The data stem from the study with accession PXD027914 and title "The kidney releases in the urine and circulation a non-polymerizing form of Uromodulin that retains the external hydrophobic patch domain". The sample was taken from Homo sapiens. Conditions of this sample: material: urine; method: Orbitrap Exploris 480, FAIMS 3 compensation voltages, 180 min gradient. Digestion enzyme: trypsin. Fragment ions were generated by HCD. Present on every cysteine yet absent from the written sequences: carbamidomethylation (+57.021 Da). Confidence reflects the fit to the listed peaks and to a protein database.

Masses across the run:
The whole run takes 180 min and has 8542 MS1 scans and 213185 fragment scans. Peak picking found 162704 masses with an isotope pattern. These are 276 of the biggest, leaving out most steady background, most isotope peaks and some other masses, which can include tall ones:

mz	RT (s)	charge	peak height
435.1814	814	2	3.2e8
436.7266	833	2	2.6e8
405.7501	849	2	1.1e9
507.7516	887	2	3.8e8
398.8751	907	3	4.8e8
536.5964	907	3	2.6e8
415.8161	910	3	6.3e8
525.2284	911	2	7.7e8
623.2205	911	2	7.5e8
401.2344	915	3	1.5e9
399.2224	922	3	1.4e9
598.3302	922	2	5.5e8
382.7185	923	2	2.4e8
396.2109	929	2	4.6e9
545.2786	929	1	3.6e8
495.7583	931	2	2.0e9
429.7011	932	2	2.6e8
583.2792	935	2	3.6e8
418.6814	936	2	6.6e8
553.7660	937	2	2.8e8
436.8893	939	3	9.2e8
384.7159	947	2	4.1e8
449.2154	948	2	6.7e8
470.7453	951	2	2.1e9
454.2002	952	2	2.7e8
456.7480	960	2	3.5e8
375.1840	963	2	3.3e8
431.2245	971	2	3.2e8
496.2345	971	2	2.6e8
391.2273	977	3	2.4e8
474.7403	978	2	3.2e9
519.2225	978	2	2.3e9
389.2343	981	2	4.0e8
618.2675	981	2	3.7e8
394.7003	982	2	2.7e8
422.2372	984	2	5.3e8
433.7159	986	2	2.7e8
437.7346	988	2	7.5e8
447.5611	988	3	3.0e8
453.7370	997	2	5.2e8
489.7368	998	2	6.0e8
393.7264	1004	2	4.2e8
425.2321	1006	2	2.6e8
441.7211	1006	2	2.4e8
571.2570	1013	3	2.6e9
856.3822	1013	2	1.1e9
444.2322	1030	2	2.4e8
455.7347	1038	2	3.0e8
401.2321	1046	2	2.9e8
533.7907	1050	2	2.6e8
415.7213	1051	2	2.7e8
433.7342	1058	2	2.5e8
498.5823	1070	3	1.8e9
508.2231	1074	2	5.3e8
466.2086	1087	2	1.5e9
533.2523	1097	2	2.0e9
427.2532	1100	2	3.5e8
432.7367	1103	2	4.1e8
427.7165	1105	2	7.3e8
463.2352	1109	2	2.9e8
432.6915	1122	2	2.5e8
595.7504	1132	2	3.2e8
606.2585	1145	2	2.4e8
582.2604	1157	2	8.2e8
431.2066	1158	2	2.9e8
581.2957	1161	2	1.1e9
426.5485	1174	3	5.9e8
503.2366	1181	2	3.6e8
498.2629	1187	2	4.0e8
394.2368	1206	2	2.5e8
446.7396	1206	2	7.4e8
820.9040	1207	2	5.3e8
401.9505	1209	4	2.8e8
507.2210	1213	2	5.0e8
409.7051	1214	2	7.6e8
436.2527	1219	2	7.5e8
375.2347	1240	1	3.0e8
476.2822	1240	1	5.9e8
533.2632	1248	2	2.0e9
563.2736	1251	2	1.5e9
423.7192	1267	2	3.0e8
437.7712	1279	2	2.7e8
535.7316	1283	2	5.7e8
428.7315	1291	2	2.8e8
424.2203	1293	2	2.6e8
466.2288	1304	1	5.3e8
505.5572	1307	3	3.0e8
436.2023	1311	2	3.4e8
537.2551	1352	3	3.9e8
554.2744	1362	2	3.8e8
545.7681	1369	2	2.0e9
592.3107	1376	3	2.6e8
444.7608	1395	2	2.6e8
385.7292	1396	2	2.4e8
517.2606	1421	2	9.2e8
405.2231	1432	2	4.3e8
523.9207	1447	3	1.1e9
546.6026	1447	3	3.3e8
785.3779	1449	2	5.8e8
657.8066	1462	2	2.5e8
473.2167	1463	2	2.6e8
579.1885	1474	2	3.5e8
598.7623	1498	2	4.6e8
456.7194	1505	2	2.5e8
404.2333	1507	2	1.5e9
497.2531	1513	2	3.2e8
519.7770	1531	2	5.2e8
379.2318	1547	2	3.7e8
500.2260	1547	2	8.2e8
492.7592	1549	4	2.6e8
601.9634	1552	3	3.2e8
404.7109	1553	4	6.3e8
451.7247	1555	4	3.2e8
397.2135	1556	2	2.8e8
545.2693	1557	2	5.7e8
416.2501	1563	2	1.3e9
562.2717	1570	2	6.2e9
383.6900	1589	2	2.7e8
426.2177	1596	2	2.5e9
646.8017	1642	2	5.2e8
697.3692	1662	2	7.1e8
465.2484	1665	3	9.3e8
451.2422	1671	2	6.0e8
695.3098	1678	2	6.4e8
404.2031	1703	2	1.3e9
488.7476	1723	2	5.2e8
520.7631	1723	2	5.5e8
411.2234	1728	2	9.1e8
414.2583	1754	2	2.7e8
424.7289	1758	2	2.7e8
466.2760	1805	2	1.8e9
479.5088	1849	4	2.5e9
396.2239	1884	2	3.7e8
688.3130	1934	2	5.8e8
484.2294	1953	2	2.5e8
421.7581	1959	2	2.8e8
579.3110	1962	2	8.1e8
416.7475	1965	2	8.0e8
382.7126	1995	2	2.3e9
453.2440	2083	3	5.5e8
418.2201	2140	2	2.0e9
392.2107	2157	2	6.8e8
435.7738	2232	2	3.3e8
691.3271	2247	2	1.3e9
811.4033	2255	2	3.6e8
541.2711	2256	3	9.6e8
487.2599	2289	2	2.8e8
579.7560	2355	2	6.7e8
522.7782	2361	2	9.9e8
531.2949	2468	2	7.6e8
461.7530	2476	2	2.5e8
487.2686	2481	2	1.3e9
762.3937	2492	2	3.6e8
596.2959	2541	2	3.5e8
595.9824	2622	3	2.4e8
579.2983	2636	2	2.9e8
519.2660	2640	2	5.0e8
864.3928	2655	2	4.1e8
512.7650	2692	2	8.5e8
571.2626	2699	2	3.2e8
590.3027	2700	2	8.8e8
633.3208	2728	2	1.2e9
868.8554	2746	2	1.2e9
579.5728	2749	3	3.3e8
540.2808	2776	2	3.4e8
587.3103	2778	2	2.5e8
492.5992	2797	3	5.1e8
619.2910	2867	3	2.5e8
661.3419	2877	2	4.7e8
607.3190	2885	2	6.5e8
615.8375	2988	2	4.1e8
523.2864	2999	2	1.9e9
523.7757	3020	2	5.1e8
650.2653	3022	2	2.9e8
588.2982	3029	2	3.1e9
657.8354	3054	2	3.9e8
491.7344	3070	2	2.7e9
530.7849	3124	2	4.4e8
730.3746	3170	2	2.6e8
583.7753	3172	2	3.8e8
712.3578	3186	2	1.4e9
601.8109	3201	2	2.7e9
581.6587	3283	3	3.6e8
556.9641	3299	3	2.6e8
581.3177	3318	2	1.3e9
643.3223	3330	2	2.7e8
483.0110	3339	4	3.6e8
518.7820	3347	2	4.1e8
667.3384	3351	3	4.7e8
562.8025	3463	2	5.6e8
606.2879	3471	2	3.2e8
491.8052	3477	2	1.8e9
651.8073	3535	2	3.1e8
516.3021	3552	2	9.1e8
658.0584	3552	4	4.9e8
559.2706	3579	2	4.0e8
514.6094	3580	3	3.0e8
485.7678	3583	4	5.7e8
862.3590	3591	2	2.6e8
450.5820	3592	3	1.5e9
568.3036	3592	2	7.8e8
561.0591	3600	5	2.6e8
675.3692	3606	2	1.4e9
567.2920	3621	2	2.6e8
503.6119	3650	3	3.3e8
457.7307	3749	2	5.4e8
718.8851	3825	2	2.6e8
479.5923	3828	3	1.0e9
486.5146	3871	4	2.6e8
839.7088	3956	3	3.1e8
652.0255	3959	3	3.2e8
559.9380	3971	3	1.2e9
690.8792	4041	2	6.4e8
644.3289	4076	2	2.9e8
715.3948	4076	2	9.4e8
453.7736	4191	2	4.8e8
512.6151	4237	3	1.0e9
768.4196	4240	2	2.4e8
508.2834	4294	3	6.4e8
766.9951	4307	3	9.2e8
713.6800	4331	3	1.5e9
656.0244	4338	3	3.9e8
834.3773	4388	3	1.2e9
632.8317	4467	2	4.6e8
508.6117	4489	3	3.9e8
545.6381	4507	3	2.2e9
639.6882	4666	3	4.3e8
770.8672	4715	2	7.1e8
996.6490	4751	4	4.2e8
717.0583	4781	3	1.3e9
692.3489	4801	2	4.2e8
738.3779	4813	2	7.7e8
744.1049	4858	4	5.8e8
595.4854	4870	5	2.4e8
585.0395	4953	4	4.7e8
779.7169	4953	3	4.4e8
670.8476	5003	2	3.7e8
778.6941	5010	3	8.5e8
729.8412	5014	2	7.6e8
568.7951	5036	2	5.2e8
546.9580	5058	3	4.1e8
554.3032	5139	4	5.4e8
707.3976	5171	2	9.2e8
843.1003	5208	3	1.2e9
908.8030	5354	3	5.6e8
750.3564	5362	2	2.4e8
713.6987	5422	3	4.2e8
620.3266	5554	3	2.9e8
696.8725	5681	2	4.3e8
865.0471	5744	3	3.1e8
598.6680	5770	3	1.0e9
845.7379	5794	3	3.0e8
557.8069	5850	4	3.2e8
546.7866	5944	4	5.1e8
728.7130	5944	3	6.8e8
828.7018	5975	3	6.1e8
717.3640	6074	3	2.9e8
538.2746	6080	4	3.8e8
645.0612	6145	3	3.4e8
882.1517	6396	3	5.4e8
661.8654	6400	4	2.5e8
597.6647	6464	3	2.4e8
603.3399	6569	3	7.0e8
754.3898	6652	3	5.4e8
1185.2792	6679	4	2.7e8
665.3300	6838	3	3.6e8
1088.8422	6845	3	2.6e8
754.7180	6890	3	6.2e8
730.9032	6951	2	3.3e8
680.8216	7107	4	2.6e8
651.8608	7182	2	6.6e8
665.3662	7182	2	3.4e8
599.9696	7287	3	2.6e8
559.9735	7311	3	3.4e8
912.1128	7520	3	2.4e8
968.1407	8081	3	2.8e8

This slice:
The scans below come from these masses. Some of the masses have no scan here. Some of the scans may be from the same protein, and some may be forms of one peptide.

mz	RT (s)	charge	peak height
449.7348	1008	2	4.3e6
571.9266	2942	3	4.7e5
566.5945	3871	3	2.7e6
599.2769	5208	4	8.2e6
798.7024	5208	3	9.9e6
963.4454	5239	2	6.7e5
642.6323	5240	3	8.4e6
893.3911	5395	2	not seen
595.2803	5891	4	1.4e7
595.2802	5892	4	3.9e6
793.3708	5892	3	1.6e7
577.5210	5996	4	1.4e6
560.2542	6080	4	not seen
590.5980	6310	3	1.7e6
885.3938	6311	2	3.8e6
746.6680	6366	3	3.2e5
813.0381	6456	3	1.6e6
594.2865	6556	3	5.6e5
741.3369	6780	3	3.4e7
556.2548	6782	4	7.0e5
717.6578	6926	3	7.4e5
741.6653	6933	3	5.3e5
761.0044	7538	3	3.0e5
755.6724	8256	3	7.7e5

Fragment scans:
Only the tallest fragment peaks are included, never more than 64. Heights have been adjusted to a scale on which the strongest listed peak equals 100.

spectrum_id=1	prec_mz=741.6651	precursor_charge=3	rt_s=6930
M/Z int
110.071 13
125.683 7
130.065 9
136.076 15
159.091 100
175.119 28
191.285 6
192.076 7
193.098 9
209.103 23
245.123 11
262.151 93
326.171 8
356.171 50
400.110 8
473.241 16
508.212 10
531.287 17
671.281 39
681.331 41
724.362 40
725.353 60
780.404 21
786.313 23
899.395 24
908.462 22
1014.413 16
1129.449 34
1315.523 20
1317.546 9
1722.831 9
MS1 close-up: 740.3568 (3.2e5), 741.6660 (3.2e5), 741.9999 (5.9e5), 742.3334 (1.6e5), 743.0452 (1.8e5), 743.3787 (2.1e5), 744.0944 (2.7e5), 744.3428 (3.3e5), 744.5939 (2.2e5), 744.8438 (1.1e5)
Peak assignments:
175.119 y1
262.151 y2
671.281 y5
786.313 y6
899.395 y7
1014.413 y8
1129.449 y9
1315.523 y10
209.103 b2
356.171 b3
681.331 b6
780.404 b7
908.462 b8
245.123 y2-NH3
326.171 int(PLD)
473.241 int(FPLD)
110.071 immonium H
136.076 immonium Y
159.091 immonium W
Likeliest peptide: AHFPLDVQWN[+0.9840]DLDYMDSR - 0.40

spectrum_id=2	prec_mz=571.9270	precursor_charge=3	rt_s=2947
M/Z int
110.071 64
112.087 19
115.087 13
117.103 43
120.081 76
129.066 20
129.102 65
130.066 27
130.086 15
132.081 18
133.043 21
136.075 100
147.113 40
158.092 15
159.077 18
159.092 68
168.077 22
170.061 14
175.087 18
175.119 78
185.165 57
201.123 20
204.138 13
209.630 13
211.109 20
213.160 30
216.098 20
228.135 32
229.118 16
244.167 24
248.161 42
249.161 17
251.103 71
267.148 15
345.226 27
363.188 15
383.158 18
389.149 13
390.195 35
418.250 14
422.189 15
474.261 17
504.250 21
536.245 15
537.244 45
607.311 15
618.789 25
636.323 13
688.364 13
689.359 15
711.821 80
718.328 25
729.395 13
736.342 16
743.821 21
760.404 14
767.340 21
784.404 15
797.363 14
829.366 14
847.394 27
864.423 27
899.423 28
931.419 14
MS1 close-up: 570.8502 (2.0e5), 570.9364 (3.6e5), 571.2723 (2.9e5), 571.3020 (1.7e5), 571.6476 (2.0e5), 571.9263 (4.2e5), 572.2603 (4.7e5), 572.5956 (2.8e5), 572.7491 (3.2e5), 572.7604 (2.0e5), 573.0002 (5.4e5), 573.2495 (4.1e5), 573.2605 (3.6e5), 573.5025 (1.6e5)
Peak assignments:
175.119 y1
418.250 y3
209.630 y3++
267.148 y4++
422.189 y6++
536.245 y8++
743.821 y11++
228.135 b2
158.092 y1-NH3
390.195 y6-CH4SO++
504.250 y8-CH4SO++
711.821 y11-CH4SO++
211.109 b2-NH3
112.087 immonium R-NH3
136.075 immonium Y
159.092 immonium W
Likeliest peptide: VQWNDLDYM[+15.9949]DSRR - 0.99

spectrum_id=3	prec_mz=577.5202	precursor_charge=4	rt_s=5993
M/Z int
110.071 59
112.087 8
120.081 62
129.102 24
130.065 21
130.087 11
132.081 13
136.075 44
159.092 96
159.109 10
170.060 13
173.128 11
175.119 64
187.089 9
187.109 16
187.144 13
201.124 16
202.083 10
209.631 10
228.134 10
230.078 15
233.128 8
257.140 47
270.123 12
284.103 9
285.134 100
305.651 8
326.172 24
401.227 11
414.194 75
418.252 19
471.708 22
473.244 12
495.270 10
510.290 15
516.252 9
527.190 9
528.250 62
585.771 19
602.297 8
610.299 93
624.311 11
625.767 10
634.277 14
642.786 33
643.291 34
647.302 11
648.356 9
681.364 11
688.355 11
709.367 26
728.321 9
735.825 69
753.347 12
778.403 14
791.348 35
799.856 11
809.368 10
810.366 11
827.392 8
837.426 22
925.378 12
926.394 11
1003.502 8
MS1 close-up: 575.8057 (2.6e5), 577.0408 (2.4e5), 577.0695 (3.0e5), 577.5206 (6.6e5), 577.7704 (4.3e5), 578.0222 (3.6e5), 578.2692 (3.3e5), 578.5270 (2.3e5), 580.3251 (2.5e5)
Against scan 2, this peptide measures about 593.29 Da heavier. Shared peaks include that scan's y1, y3 and y3++.
Peak assignments:
175.119 y1
418.252 y3
209.631 y3++
827.392 y6
414.194 y6++
471.708 y7++
528.250 y8++
585.771 y9++
642.786 y10++
735.825 y11++
799.856 y12++
285.134 b2
495.270 b4
610.299 b5
305.651 b5++
709.367 b6
837.426 b7
401.227 y3-NH3
516.252 y4-NH3
809.368 y6-H2O
925.378 y7-NH3
634.277 y10-NH3++
791.348 y12-NH3++
257.140 a2
202.083 int(ND-CO)
228.134 int(VQ)
230.078 int(ND)
326.172 int(PLD)
110.071 immonium H
112.087 immonium R-NH3
120.081 immonium F
136.075 immonium Y
159.092 immonium W
643.291 y10++ isotope
Likeliest peptide: HFPLDVQWNDLDYMDSRR - 0.99

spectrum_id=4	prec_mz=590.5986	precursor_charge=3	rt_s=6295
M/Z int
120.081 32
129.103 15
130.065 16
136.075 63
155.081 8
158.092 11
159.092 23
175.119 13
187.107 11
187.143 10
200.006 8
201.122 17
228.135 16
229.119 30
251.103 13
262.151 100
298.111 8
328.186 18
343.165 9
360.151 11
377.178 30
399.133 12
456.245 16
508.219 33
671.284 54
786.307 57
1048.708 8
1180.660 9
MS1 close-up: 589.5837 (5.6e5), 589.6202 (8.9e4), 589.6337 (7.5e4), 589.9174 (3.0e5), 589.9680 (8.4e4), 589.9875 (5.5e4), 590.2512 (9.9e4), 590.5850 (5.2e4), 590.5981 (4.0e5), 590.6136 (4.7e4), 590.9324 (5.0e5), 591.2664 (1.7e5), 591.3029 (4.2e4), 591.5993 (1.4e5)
Peak assignments:
175.119 y1
262.151 y2
377.178 y3
508.219 y4
671.284 y5
786.307 y6
229.119 b2
328.186 b3
456.245 b4
158.092 y1-NH3
360.151 y3-NH3
201.122 a2
228.135 int(VQ)
136.075 immonium Y
159.092 immonium W
Likeliest peptide: LDVQWNDLDYMDSR - 0.99

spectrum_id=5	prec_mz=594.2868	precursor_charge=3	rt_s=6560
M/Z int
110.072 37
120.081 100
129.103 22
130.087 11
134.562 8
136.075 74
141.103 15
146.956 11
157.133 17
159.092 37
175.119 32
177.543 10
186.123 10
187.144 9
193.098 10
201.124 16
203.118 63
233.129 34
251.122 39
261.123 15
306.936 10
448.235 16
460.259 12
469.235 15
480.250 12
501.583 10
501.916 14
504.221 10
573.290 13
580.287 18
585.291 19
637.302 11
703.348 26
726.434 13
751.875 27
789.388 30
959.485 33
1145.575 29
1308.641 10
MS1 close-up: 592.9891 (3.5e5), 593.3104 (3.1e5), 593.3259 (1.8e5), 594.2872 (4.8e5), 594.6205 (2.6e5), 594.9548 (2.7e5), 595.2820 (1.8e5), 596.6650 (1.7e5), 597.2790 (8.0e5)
Peak assignments:
175.119 y1
448.235 y3
585.291 y4
789.388 y6
959.485 y8
480.250 y8++
1145.575 y9
573.290 y9++
1308.641 y10
703.348 y11++
469.235 y11+++
751.875 y12++
501.583 y12+++
251.122 a2
233.129 int(PY-CO)
261.123 int(PY)
110.072 immonium H
120.081 immonium F
136.075 immonium Y
159.092 immonium W
501.916 y12+++ isotope
Likeliest peptide: FMPPYWGLGFHLCR - 0.99

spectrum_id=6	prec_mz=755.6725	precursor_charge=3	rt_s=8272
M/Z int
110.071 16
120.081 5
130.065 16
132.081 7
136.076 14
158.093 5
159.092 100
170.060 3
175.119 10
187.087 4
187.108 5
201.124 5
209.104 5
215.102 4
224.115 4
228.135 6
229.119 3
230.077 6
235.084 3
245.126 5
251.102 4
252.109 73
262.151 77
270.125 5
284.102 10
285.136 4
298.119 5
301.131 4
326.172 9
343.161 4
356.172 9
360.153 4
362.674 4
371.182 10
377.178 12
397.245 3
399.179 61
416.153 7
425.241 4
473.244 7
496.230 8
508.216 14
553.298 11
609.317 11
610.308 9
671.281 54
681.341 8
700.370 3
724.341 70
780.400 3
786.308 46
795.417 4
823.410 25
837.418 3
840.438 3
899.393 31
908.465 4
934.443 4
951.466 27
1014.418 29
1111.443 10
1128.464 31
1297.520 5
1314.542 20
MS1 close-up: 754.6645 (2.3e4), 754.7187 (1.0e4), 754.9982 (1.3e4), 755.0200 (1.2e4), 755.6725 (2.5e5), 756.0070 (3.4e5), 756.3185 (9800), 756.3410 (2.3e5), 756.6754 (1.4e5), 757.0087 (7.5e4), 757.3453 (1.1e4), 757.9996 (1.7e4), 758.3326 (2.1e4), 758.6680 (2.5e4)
Compared with scan 4, the neutral mass is about 495.22 Da heavier. Shared peaks include that scan's y1, y2, y3, y4, y5 and y6. Moved by the same mass: that scan's b2 to 724.341 (b6 here), b3 to 823.410 (b7 here), b4 to 951.466 (b8 here).
Peak assignments:
175.119 y1
262.151 y2
377.178 y3
508.216 y4
671.281 y5
786.308 y6
899.393 y7
1014.418 y8
1128.464 y9
1314.542 y10
252.109 b2
399.179 b3
496.230 b4
609.317 b5
724.341 b6
362.674 b6++
823.410 b7
951.466 b8
158.093 y1-NH3
245.126 y2-NH3
360.153 y3-NH3
1111.443 y9-NH3
1297.520 y10-NH3
934.443 b8-NH3
224.115 a2
371.182 a3
795.417 a7
187.108 int(DV-CO)
201.124 int(LD-CO)
215.102 int(DV)
228.135 int(VQ)
229.119 int(LD)
230.077 int(ND)
285.136 int(HF)
301.131 int(WN)
326.172 int(PLD)
343.161 int(DVQ)
416.153 int(WND)
425.241 int(PLDV)
553.298 int(PLDVQ)
110.071 immonium H
120.081 immonium F
136.076 immonium Y
159.092 immonium W
Likeliest peptide: [+43.0058]-AHFPLDVQWNDLDYMDSR - 0.90

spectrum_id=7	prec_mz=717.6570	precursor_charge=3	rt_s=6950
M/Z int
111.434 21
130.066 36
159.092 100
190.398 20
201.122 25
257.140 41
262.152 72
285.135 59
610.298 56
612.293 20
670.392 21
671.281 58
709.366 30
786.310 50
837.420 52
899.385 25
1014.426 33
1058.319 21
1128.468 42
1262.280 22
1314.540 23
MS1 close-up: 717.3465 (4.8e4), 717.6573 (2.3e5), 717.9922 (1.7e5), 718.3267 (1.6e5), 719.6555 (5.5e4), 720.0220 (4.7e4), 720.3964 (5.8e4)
Against scan 3, this peptide measures about 156.10 Da lighter. The peaks in common include scan 3's b2, b5, b6 and b7. Shifted by that mass: scan 3's y3 to 262.152 (y2 here), y6 to 671.281 (y5 here).
Peak assignments:
262.152 y2
671.281 y5
786.310 y6
899.385 y7
1014.426 y8
1128.468 y9
1314.540 y10
285.135 b2
610.298 b5
709.366 b6
837.420 b7
257.140 a2
159.092 immonium W
Likeliest peptide: HFPLDVQWNDLDYMDSR - 0.99

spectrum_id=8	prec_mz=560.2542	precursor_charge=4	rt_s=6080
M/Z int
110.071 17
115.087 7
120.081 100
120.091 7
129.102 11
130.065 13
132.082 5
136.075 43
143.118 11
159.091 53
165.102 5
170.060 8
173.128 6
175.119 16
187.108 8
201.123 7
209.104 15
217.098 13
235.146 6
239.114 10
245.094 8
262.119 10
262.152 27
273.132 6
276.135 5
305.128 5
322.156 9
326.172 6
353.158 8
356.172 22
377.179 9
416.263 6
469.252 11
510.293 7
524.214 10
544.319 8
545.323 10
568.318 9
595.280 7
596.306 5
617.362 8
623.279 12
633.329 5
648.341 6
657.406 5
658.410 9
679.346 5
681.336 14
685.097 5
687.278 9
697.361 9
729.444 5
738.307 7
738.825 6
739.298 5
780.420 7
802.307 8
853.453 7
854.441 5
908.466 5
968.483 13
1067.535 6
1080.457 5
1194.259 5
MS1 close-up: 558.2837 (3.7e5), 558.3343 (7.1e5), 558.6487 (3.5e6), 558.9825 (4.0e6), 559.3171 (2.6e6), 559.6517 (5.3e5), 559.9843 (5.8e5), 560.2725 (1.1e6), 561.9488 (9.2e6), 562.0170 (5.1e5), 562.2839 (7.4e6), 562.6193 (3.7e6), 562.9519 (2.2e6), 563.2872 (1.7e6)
Against scan 6, the neutral mass is about 27.01 Da lighter. The peaks in common include scan 6's y1, y2 and y3.
Peak assignments:
175.119 y1
262.152 y2
377.179 y3
524.214 y4
687.278 y5
802.307 y6
209.104 b2
356.172 b3
681.336 b6
908.466 b8
623.279 y5-CH4SO
738.307 y6-CH4SO
1080.457 y9-CH4SO
326.172 int(PLD)
110.071 immonium H
120.081 immonium F
136.075 immonium Y
159.091 immonium W
Likeliest peptide: AHFPLDVQWNDLDYM[+15.9949]DSR - 0.99

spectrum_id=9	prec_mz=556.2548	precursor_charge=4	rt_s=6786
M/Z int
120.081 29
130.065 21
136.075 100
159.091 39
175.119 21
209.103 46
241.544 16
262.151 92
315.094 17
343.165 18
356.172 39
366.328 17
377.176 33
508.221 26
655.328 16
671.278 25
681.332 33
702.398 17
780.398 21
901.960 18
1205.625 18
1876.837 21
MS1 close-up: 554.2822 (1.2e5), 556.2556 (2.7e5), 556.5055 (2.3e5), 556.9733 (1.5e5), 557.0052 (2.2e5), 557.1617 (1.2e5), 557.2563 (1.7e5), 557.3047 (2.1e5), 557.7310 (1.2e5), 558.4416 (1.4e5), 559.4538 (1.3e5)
Compared with scan 8, this peptide measures about 16.00 Da lighter. Shared peaks include that scan's b2, b3, b6, y1, y2 and y3. Shifted by that mass: scan 8's y4 to 508.221, y5 to 671.278.
Peak assignments:
175.119 y1
262.151 y2
377.176 y3
508.221 y4
671.278 y5
209.103 b2
356.172 b3
681.332 b6
780.398 b7
120.081 immonium F
136.075 immonium Y
159.091 immonium W
Likeliest peptide: AHFPLDVQWNDLDYMDSR - 0.99

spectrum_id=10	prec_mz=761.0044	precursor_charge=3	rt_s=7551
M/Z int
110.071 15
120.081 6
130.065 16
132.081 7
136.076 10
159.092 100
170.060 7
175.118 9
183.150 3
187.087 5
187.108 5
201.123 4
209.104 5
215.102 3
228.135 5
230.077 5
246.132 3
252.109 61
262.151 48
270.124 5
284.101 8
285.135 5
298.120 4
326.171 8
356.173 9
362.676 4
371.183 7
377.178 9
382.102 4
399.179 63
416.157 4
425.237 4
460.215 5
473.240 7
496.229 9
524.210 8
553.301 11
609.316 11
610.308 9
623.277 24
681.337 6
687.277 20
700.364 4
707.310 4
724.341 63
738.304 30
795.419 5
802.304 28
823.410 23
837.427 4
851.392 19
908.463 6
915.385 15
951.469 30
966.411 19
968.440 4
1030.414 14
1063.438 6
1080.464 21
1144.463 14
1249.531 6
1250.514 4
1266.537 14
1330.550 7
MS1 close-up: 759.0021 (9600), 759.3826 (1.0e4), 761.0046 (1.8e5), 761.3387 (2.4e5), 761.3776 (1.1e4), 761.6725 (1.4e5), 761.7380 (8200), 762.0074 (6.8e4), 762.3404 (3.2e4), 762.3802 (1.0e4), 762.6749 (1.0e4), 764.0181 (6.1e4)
Compared with scan 6, the neutral mass is about 16.00 Da heavier. The peaks in common include scan 6's b5, b6, b6++, b7, b8, y1, y2 and y3. Shifted by that mass: scan 6's y4 to 524.210, y5 to 687.277, y6 to 802.304, y7 to 915.385, y8 to 1030.414.
Peak assignments:
175.118 y1
262.151 y2
377.178 y3
524.210 y4
687.277 y5
802.304 y6
915.385 y7
1030.414 y8
1144.463 y9
1330.550 y10
252.109 b2
399.179 b3
496.229 b4
609.316 b5
724.341 b6
362.676 b6++
823.410 b7
951.469 b8
460.215 y4-CH4SO
623.277 y5-CH4SO
738.304 y6-CH4SO
851.392 y7-CH4SO
966.411 y8-CH4SO
1080.464 y9-CH4SO
1266.537 y10-CH4SO
371.183 a3
795.419 a7
187.108 int(DV-CO)
215.102 int(DV)
228.135 int(VQ)
230.077 int(ND)
285.135 int(HF)
326.171 int(PLD)
416.157 int(WND)
425.237 int(PLDV)
473.240 int(FPLD)
553.301 int(PLDVQ)
110.071 immonium H
120.081 immonium F
136.076 immonium Y
159.092 immonium W
Likeliest peptide: [+43.0058]-AHFPLDVQWNDLDYM[+15.9949]DSR - 0.90

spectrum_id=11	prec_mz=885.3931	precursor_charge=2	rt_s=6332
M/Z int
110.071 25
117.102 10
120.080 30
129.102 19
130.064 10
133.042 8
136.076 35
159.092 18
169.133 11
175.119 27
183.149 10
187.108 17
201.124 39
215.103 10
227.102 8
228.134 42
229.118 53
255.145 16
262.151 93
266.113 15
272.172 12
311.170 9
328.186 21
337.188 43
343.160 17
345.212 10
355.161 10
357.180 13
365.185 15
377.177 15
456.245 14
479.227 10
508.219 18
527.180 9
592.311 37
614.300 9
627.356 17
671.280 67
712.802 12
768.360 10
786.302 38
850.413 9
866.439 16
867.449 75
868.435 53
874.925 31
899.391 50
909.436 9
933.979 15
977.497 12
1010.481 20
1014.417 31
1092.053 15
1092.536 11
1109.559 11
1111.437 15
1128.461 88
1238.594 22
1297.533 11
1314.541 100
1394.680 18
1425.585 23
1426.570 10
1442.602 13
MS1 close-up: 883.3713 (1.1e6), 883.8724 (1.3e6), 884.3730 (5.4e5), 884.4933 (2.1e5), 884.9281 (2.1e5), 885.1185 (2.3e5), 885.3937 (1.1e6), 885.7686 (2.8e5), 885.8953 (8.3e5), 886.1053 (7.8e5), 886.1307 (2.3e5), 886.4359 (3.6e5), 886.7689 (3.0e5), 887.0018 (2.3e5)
The same neutral mass as scan 4, in a different charge state. Shared peaks include that scan's b3, b4, y1, y2, y3, y4, y5 and y6.
Peak assignments:
175.119 y1
262.151 y2
377.177 y3
508.219 y4
671.280 y5
786.302 y6
899.391 y7
1014.417 y8
1128.461 y9
1314.541 y10
1442.602 y11
229.118 b2
328.186 b3
456.245 b4
1111.437 y9-NH3
712.802 y11-H2O++
201.124 a2
187.108 int(DV-CO)
215.103 int(DV)
228.134 int(VQ)
343.160 int(DVQ)
136.076 immonium Y
159.092 immonium W
Likeliest peptide: LDVQWNDLDYMDSR - 0.99

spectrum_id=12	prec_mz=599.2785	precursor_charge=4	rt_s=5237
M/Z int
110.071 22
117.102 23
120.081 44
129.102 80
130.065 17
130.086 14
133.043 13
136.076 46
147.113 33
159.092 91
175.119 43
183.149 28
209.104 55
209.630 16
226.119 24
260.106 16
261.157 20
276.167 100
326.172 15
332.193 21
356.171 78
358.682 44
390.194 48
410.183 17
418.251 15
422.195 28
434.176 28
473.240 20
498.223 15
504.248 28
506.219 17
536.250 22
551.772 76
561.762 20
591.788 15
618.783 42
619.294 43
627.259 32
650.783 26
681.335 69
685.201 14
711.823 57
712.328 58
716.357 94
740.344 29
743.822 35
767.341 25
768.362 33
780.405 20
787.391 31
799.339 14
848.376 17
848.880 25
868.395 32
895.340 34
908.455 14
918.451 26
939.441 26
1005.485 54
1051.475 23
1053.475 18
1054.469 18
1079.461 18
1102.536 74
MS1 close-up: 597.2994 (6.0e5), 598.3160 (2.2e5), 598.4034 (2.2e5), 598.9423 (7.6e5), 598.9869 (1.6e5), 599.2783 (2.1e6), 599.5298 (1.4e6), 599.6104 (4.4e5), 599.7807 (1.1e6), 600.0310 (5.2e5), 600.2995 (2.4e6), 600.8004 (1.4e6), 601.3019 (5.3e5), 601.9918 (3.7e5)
Against scan 8, this peptide measures about 156.10 Da heavier. Recurring here: scan 8's b2, b3, b6, b8 and y1. Shifted by that mass: that scan's y2 to 418.251 (y3 here).
Peak assignments:
175.119 y1
418.251 y3
209.630 y3++
422.195 y6++
536.250 y8++
650.783 y10++
743.822 y11++
209.104 b2
356.171 b3
681.335 b6
780.405 b7
908.455 b8
390.194 y6-CH4SO++
1053.475 y8-H2O
1054.469 y8-NH3
504.248 y8-CH4SO++
618.783 y10-CH4SO++
711.823 y11-CH4SO++
799.339 y12-NH3++
848.376 y13-H2O++
326.172 int(PLD)
473.240 int(FPLD)
110.071 immonium H
120.081 immonium F
136.076 immonium Y
159.092 immonium W
712.328 y11-CH4SO++ isotope
848.880 y13-H2O++ isotope
Likeliest peptide: AHFPLDVQWNDLDYM[+15.9949]DSRR - 0.99

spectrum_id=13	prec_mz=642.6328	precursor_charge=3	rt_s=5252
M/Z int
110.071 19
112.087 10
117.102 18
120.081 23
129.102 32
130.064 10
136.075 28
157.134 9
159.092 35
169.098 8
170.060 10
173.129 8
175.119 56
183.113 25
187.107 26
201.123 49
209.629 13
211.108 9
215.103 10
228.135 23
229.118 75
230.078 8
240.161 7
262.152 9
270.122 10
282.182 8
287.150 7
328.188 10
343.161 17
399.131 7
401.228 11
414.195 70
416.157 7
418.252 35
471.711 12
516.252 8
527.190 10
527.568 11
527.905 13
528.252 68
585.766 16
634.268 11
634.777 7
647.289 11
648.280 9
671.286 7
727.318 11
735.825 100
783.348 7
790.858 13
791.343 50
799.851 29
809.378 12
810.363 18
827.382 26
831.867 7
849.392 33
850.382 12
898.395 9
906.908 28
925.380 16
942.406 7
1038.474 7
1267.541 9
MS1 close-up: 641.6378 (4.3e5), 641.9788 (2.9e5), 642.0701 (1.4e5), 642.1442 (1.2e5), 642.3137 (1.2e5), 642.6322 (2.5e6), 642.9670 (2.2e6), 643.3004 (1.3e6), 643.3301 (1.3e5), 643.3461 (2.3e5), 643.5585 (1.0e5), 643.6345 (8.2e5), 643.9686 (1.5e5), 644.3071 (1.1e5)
Relative to scan 4, the neutral mass is about 156.10 Da heavier. Recurring here: scan 4's b2, b3 and y1. Moved by the same mass: scan 4's y2 to 418.252 (y3 here), y5 to 827.382 (y6 here), y6 to 942.406 (y7 here).
Peak assignments:
175.119 y1
418.252 y3
209.629 y3++
827.382 y6
414.195 y6++
942.406 y7
471.711 y7++
528.252 y8++
585.766 y9++
735.825 y11++
799.851 y12++
849.392 y13++
906.908 y14++
229.118 b2
328.188 b3
401.228 y3-NH3
516.252 y4-NH3
647.289 y5-NH3
809.378 y6-H2O
810.363 y6-NH3
925.380 y7-NH3
1038.474 y8-NH3
1267.541 y10-NH3
634.268 y10-NH3++
727.318 y11-NH3++
790.858 y12-H2O++
791.343 y12-NH3++
898.395 y14-NH3++
211.108 b2-H2O
201.123 a2
187.107 int(DV-CO)
215.103 int(DV)
228.135 int(VQ)
230.078 int(ND)
343.161 int(DVQ)
416.157 int(WND)
112.087 immonium R-NH3
136.075 immonium Y
159.092 immonium W
Likeliest peptide: LDVQWNDLDYMDSRR - 0.99

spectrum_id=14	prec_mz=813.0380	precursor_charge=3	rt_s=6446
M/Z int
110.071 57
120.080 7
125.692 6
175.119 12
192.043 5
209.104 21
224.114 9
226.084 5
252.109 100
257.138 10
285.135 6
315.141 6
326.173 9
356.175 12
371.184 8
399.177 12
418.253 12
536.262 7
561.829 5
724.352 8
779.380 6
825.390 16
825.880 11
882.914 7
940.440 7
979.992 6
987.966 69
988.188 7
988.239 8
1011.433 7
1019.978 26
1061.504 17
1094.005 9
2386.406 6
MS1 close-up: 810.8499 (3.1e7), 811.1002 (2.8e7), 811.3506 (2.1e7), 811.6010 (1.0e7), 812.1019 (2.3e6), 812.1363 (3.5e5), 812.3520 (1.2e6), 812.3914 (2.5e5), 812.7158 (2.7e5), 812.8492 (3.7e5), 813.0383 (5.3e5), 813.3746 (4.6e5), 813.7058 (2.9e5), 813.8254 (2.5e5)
Peak assignments:
175.119 y1
418.253 y3
1019.978 y16++
252.109 b2
399.177 b3
724.352 b6
779.380 y6-CH4SO
987.966 y16-CH4SO++
224.114 a2
371.184 a3
257.138 int(HF-CO)
285.135 int(HF)
326.173 int(PLD)
110.071 immonium H
120.080 immonium F
Likeliest peptide: [+43.0058]-AHFPLDVQWNDLDYM[+15.9949]DSRR - 0.35

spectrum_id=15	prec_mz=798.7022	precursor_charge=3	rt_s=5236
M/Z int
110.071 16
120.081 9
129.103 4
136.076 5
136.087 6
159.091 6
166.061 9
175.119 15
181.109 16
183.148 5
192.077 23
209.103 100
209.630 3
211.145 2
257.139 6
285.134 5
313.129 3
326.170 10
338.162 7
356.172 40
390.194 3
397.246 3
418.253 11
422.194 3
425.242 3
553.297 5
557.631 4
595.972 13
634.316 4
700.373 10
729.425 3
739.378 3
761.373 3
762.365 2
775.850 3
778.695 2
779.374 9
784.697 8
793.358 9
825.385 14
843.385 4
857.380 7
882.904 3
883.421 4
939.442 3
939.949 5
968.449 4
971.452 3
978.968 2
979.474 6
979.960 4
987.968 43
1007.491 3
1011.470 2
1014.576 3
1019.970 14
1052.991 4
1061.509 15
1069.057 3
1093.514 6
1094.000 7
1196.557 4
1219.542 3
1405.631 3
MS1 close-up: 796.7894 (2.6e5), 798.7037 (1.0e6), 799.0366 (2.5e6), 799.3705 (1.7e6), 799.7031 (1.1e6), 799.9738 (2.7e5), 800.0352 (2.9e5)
The same neutral mass as scan 12, in a different charge state and at about the same time. The peaks in common include scan 12's b2, b3, y1, y3, y3++ and y6++.
Peak assignments:
175.119 y1
418.253 y3
209.630 y3++
843.385 y6
422.194 y6++
857.380 y13++
971.452 y15++
1019.970 y16++
1093.514 y17++
209.103 b2
356.172 b3
390.194 y6-CH4SO++
1007.491 y8-CH4SO
825.385 y13-CH4SO++
939.442 y15-CH4SO++
987.968 y16-CH4SO++
1061.509 y17-CH4SO++
338.162 b3-H2O
181.109 a2
183.148 int(PL-CO)
211.145 int(PL)
257.139 int(HF-CO)
285.134 int(HF)
326.170 int(PLD)
425.242 int(PLDV)
553.297 int(PLDVQ)
739.378 int(PLDVQW)
110.071 immonium H
120.081 immonium F
136.076 immonium Y
159.091 immonium W
939.949 y15-CH4SO++ isotope
Likeliest peptide: AHFPLDVQWNDLDYM[+15.9949]DSRR - 0.90

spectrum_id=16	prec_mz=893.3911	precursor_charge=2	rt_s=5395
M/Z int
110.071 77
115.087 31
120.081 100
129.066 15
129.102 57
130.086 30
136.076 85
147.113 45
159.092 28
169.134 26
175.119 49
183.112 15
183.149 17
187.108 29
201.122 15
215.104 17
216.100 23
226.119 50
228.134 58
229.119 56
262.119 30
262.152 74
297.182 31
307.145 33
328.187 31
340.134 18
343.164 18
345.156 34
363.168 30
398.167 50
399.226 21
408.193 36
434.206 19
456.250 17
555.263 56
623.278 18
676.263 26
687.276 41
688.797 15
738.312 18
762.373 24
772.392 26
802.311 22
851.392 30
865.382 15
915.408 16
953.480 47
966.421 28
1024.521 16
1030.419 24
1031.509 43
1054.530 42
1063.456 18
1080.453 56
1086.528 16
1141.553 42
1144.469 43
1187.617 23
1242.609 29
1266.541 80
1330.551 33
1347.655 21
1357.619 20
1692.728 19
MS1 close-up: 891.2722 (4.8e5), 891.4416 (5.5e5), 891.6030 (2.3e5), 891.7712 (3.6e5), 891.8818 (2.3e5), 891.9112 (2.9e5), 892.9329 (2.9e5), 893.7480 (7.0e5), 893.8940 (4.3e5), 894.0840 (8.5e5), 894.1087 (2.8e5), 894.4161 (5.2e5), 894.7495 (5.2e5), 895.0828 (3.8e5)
Compared with scan 4, the neutral mass is about 15.99 Da heavier. Shared peaks include scan 4's b2, b3, b4, y1 and y2. Moved by the same mass: scan 4's y5 to 687.276, y6 to 802.311.
Peak assignments:
175.119 y1
262.152 y2
687.276 y5
802.311 y6
1030.419 y8
1144.469 y9
1330.551 y10
229.119 b2
328.187 b3
456.250 b4
623.278 y5-CH4SO
738.312 y6-CH4SO
851.392 y7-CH4SO
966.421 y8-CH4SO
1266.541 y10-CH4SO
201.122 a2
343.164 int(DVQ)
136.076 immonium Y
159.092 immonium W
Likeliest peptide: LDVQWNDLDYM[+15.9949]DSR - 0.99

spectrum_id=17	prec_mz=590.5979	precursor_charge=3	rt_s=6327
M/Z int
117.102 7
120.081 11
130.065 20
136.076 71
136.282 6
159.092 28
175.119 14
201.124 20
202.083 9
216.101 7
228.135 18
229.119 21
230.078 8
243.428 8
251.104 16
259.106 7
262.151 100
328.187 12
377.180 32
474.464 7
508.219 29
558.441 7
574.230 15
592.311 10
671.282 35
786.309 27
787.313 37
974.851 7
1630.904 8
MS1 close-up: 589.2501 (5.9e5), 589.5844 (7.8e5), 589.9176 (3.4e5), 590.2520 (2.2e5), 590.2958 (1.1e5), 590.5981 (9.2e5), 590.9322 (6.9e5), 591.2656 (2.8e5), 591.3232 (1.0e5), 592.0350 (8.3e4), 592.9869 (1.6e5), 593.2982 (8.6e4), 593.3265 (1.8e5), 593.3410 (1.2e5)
Same neutral mass as scan 11, in a different charge state and at about the same time. Shared peaks include scan 11's b2, b3, y1, y2, y3, y4, y5 and y6.
Peak assignments:
175.119 y1
262.151 y2
377.180 y3
508.219 y4
671.282 y5
786.309 y6
229.119 b2
328.187 b3
201.124 a2
202.083 int(ND-CO)
228.135 int(VQ)
230.078 int(ND)
136.076 immonium Y
159.092 immonium W
Likeliest peptide: LDVQWNDLDYMDSR - 0.99

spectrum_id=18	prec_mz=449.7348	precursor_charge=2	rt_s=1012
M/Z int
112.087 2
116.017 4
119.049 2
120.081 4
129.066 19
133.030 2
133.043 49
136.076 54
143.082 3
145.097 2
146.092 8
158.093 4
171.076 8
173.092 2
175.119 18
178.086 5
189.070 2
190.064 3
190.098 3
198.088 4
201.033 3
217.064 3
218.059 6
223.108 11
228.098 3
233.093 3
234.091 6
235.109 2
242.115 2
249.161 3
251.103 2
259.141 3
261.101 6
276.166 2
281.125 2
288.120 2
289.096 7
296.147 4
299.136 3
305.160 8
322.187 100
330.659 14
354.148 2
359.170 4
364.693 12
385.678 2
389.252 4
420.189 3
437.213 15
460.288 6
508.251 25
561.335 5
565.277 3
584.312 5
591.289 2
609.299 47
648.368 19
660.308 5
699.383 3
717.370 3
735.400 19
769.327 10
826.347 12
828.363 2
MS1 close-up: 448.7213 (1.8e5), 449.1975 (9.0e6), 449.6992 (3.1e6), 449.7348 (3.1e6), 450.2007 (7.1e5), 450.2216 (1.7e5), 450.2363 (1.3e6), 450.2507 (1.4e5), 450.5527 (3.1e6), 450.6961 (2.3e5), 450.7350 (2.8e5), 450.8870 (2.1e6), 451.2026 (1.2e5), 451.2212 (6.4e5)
Peak assignments:
175.119 y1
276.166 y2
389.252 y3
460.288 y4
561.335 y5
648.368 y6
735.400 y7
251.103 b2
158.093 y1-NH3
259.141 y2-NH3
233.093 b2-H2O
223.108 a2
112.087 immonium R-NH3
136.076 immonium Y
Likeliest peptide: YSSTAITR - 0.99

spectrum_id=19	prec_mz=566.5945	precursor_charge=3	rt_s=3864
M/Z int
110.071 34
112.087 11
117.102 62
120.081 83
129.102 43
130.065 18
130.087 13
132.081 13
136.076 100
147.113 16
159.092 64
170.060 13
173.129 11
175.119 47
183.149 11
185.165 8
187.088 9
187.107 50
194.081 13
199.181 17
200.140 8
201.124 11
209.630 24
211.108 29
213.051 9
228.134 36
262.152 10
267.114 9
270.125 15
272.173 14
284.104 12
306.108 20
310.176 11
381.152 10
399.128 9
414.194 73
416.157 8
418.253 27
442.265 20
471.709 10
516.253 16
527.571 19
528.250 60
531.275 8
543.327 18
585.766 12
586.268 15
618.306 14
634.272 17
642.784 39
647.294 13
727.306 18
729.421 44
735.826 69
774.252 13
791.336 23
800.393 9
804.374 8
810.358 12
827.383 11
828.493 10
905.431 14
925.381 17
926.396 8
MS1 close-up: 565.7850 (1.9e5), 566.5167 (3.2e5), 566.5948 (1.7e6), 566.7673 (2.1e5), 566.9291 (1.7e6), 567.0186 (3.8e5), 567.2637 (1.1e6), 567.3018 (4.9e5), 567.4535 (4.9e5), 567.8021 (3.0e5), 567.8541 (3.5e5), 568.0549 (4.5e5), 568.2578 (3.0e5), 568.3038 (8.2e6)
Against scan 2, this peptide measures about 16.00 Da lighter. Shared peaks include scan 2's b2, y1, y3 and y3++. Moved by the same mass, divided by the ion's charge: scan 2's y6++ to 414.194, y11++ to 735.826.
Peak assignments:
175.119 y1
418.253 y3
209.630 y3++
827.383 y6
414.194 y6++
471.709 y7++
585.766 y9++
642.784 y10++
735.826 y11++
228.134 b2
516.253 y4-NH3
647.294 y5-NH3
810.358 y6-NH3
925.381 y7-NH3
634.272 y10-NH3++
727.306 y11-NH3++
791.336 y12-NH3++
211.108 b2-NH3
200.140 a2
416.157 int(WND)
112.087 immonium R-NH3
136.076 immonium Y
159.092 immonium W
586.268 y9++ isotope
Likeliest peptide: VQWNDLDYMDSRR - 0.99

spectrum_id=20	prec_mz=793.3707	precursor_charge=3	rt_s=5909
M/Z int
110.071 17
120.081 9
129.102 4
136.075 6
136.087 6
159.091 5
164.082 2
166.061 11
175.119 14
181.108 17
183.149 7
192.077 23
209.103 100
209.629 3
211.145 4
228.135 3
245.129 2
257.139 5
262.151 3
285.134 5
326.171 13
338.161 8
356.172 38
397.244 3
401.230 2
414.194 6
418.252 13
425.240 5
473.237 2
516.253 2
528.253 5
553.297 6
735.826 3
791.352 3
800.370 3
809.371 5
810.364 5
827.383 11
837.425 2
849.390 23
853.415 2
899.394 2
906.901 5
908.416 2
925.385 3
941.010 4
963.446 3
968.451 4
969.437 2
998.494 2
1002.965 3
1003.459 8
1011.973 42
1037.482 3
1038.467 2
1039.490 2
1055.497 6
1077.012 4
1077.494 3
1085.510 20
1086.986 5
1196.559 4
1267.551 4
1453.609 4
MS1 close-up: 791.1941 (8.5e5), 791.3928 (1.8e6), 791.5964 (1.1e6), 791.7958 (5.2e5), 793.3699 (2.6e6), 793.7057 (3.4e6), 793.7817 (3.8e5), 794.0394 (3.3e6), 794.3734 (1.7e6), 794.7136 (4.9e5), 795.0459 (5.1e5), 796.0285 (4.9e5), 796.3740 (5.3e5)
Relative to scan 15, this peptide measures about 15.99 Da lighter. Shared peaks include scan 15's b2, b3, y1, y3 and y3++. Shifted by that mass, divided by the ion's charge: scan 15's y6 to 827.383, y6++ to 414.194, y13++ to 849.390, y15++ to 963.446, y16++ to 1011.973.
Peak assignments:
175.119 y1
418.252 y3
209.629 y3++
827.383 y6
414.194 y6++
1055.497 y8
528.253 y8++
735.826 y11++
849.390 y13++
906.901 y14++
963.446 y15++
1011.973 y16++
1085.510 y17++
209.103 b2
356.172 b3
401.230 y3-NH3
516.253 y4-NH3
809.371 y6-H2O
810.364 y6-NH3
925.385 y7-NH3
1037.482 y8-H2O
1038.467 y8-NH3
1453.609 y11-NH3
1002.965 y16-H2O++
1003.459 y16-NH3++
338.161 b3-H2O
181.108 a2
183.149 int(PL-CO)
211.145 int(PL)
228.135 int(VQ)
245.129 int(FP)
257.139 int(HF-CO)
285.134 int(HF)
326.171 int(PLD)
425.240 int(PLDV)
473.237 int(FPLD)
553.297 int(PLDVQ)
110.071 immonium H
120.081 immonium F
136.075 immonium Y
159.091 immonium W
Likeliest peptide: AHFPLDVQWNDLDYMDSRR - 0.99

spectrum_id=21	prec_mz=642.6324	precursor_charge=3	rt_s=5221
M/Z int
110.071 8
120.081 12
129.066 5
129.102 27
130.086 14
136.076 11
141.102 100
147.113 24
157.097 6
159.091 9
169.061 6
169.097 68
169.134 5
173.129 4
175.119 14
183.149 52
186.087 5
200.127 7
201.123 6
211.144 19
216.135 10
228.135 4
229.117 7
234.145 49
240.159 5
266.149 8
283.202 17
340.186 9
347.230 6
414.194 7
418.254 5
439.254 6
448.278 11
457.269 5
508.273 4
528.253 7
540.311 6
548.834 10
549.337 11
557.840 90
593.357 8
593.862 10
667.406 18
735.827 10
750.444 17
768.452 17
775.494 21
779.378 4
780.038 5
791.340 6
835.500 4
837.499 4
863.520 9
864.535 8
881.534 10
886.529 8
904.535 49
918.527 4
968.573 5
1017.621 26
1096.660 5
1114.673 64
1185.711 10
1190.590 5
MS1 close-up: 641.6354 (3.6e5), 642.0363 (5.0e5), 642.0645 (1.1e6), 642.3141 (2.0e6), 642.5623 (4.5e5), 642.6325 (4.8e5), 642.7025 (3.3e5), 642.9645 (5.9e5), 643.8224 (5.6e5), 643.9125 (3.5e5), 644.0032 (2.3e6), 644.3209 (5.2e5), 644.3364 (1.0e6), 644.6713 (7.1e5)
Same precursor as scan 13. Recurring here: that scan's b2, y1, y3, y6++, y8++ and y11++.
Peak assignments:
175.119 y1
418.254 y3
414.194 y6++
528.253 y8++
735.827 y11++
229.117 b2
791.340 y12-NH3++
201.123 a2
136.076 immonium Y
159.091 immonium W
Likeliest peptide: LDVQWNDLDYMDSRR - 0.70

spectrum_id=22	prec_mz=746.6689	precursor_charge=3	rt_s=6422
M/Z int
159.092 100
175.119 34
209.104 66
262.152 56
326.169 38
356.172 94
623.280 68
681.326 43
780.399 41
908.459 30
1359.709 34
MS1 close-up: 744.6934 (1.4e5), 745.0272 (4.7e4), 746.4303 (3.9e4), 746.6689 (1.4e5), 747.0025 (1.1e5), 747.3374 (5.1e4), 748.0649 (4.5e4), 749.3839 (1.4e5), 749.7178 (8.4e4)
The same neutral mass as scan 8, in a different charge state, but 6 min later. Shared peaks include that scan's b2, b3, b6, b8, y1 and y2.
Peak assignments:
175.119 y1
262.152 y2
209.104 b2
356.172 b3
681.326 b6
780.399 b7
908.459 b8
623.280 y5-CH4SO
326.169 int(PLD)
159.092 immonium W
Likeliest peptide: AHFPLDVQWNDLDYM[+15.9949]DSR - 0.90

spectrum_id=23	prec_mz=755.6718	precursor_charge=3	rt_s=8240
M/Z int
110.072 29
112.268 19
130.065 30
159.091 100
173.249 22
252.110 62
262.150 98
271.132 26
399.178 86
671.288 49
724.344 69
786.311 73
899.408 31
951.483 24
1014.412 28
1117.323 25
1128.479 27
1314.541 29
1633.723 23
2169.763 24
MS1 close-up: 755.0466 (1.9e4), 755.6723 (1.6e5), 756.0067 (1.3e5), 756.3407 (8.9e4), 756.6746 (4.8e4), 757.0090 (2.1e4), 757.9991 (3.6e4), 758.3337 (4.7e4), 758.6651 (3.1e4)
The same precursor as scan 6. The peaks in common include scan 6's b8, y2, y5, y6, y7, y8, y9 and y10.
Peak assignments:
262.150 y2
671.288 y5
786.311 y6
899.408 y7
1014.412 y8
1128.479 y9
1314.541 y10
252.110 b2
399.178 b3
724.344 b6
951.483 b8
110.072 immonium H
159.091 immonium W
Likeliest peptide: [+43.0058]-AHFPLDVQWNDLDYMDSR - 0.85

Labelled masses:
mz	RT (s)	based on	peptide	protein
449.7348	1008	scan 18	YSSTAITR	GAA
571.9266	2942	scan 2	VQWNDLDYM[+15.9949]DSRR	GAA
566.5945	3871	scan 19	VQWNDLDYMDSRR	GAA
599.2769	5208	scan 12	AHFPLDVQWNDLDYM[+15.9949]DSRR	GAA
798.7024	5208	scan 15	AHFPLDVQWNDLDYM[+15.9949]DSRR	GAA
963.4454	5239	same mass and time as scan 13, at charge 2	LDVQWNDLDYMDSRR	GAA
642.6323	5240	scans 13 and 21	LDVQWNDLDYMDSRR	GAA
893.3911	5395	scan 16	LDVQWNDLDYM[+15.9949]DSR	GAA
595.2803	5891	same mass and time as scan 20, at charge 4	AHFPLDVQWNDLDYMDSRR	GAA
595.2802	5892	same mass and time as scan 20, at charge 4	AHFPLDVQWNDLDYMDSRR	GAA
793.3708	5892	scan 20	AHFPLDVQWNDLDYMDSRR	GAA
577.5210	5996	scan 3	HFPLDVQWNDLDYMDSRR	GAA
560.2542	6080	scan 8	AHFPLDVQWNDLDYM[+15.9949]DSR	GAA
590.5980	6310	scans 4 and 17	LDVQWNDLDYMDSR	GAA
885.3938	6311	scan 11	LDVQWNDLDYMDSR	GAA
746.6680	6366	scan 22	AHFPLDVQWNDLDYM[+15.9949]DSR	GAA
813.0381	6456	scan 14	[+43.0058]-AHFPLDVQWNDLDYM[+15.9949]DSRR (only a guess)	GAA, if the peptide is right
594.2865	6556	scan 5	FMPPYWGLGFHLCR	GAA
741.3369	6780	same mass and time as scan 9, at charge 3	AHFPLDVQWNDLDYMDSR	GAA
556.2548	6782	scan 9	AHFPLDVQWNDLDYMDSR	GAA
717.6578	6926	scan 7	HFPLDVQWNDLDYMDSR	GAA
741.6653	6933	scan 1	AHFPLDVQWN[+0.9840]DLDYMDSR (only a guess)	GAA, if the peptide is right
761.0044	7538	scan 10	[+43.0058]-AHFPLDVQWNDLDYM[+15.9949]DSR	GAA
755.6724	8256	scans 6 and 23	[+43.0058]-AHFPLDVQWNDLDYMDSR	GAA

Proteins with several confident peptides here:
- Scans 2, 3, 4, 5, 6, 7, 8, 9, 10, 11, 12, 13, 15, 16, 17, 18, 19, 20, 22 and 23: 9 peptides of Lysosomal alpha-glucosidase (GAA, P10253). These scans cover residues 362-375, 378-385 and 394-412 of its 952 residues. Scans 1, 14 and 21 may belong here too.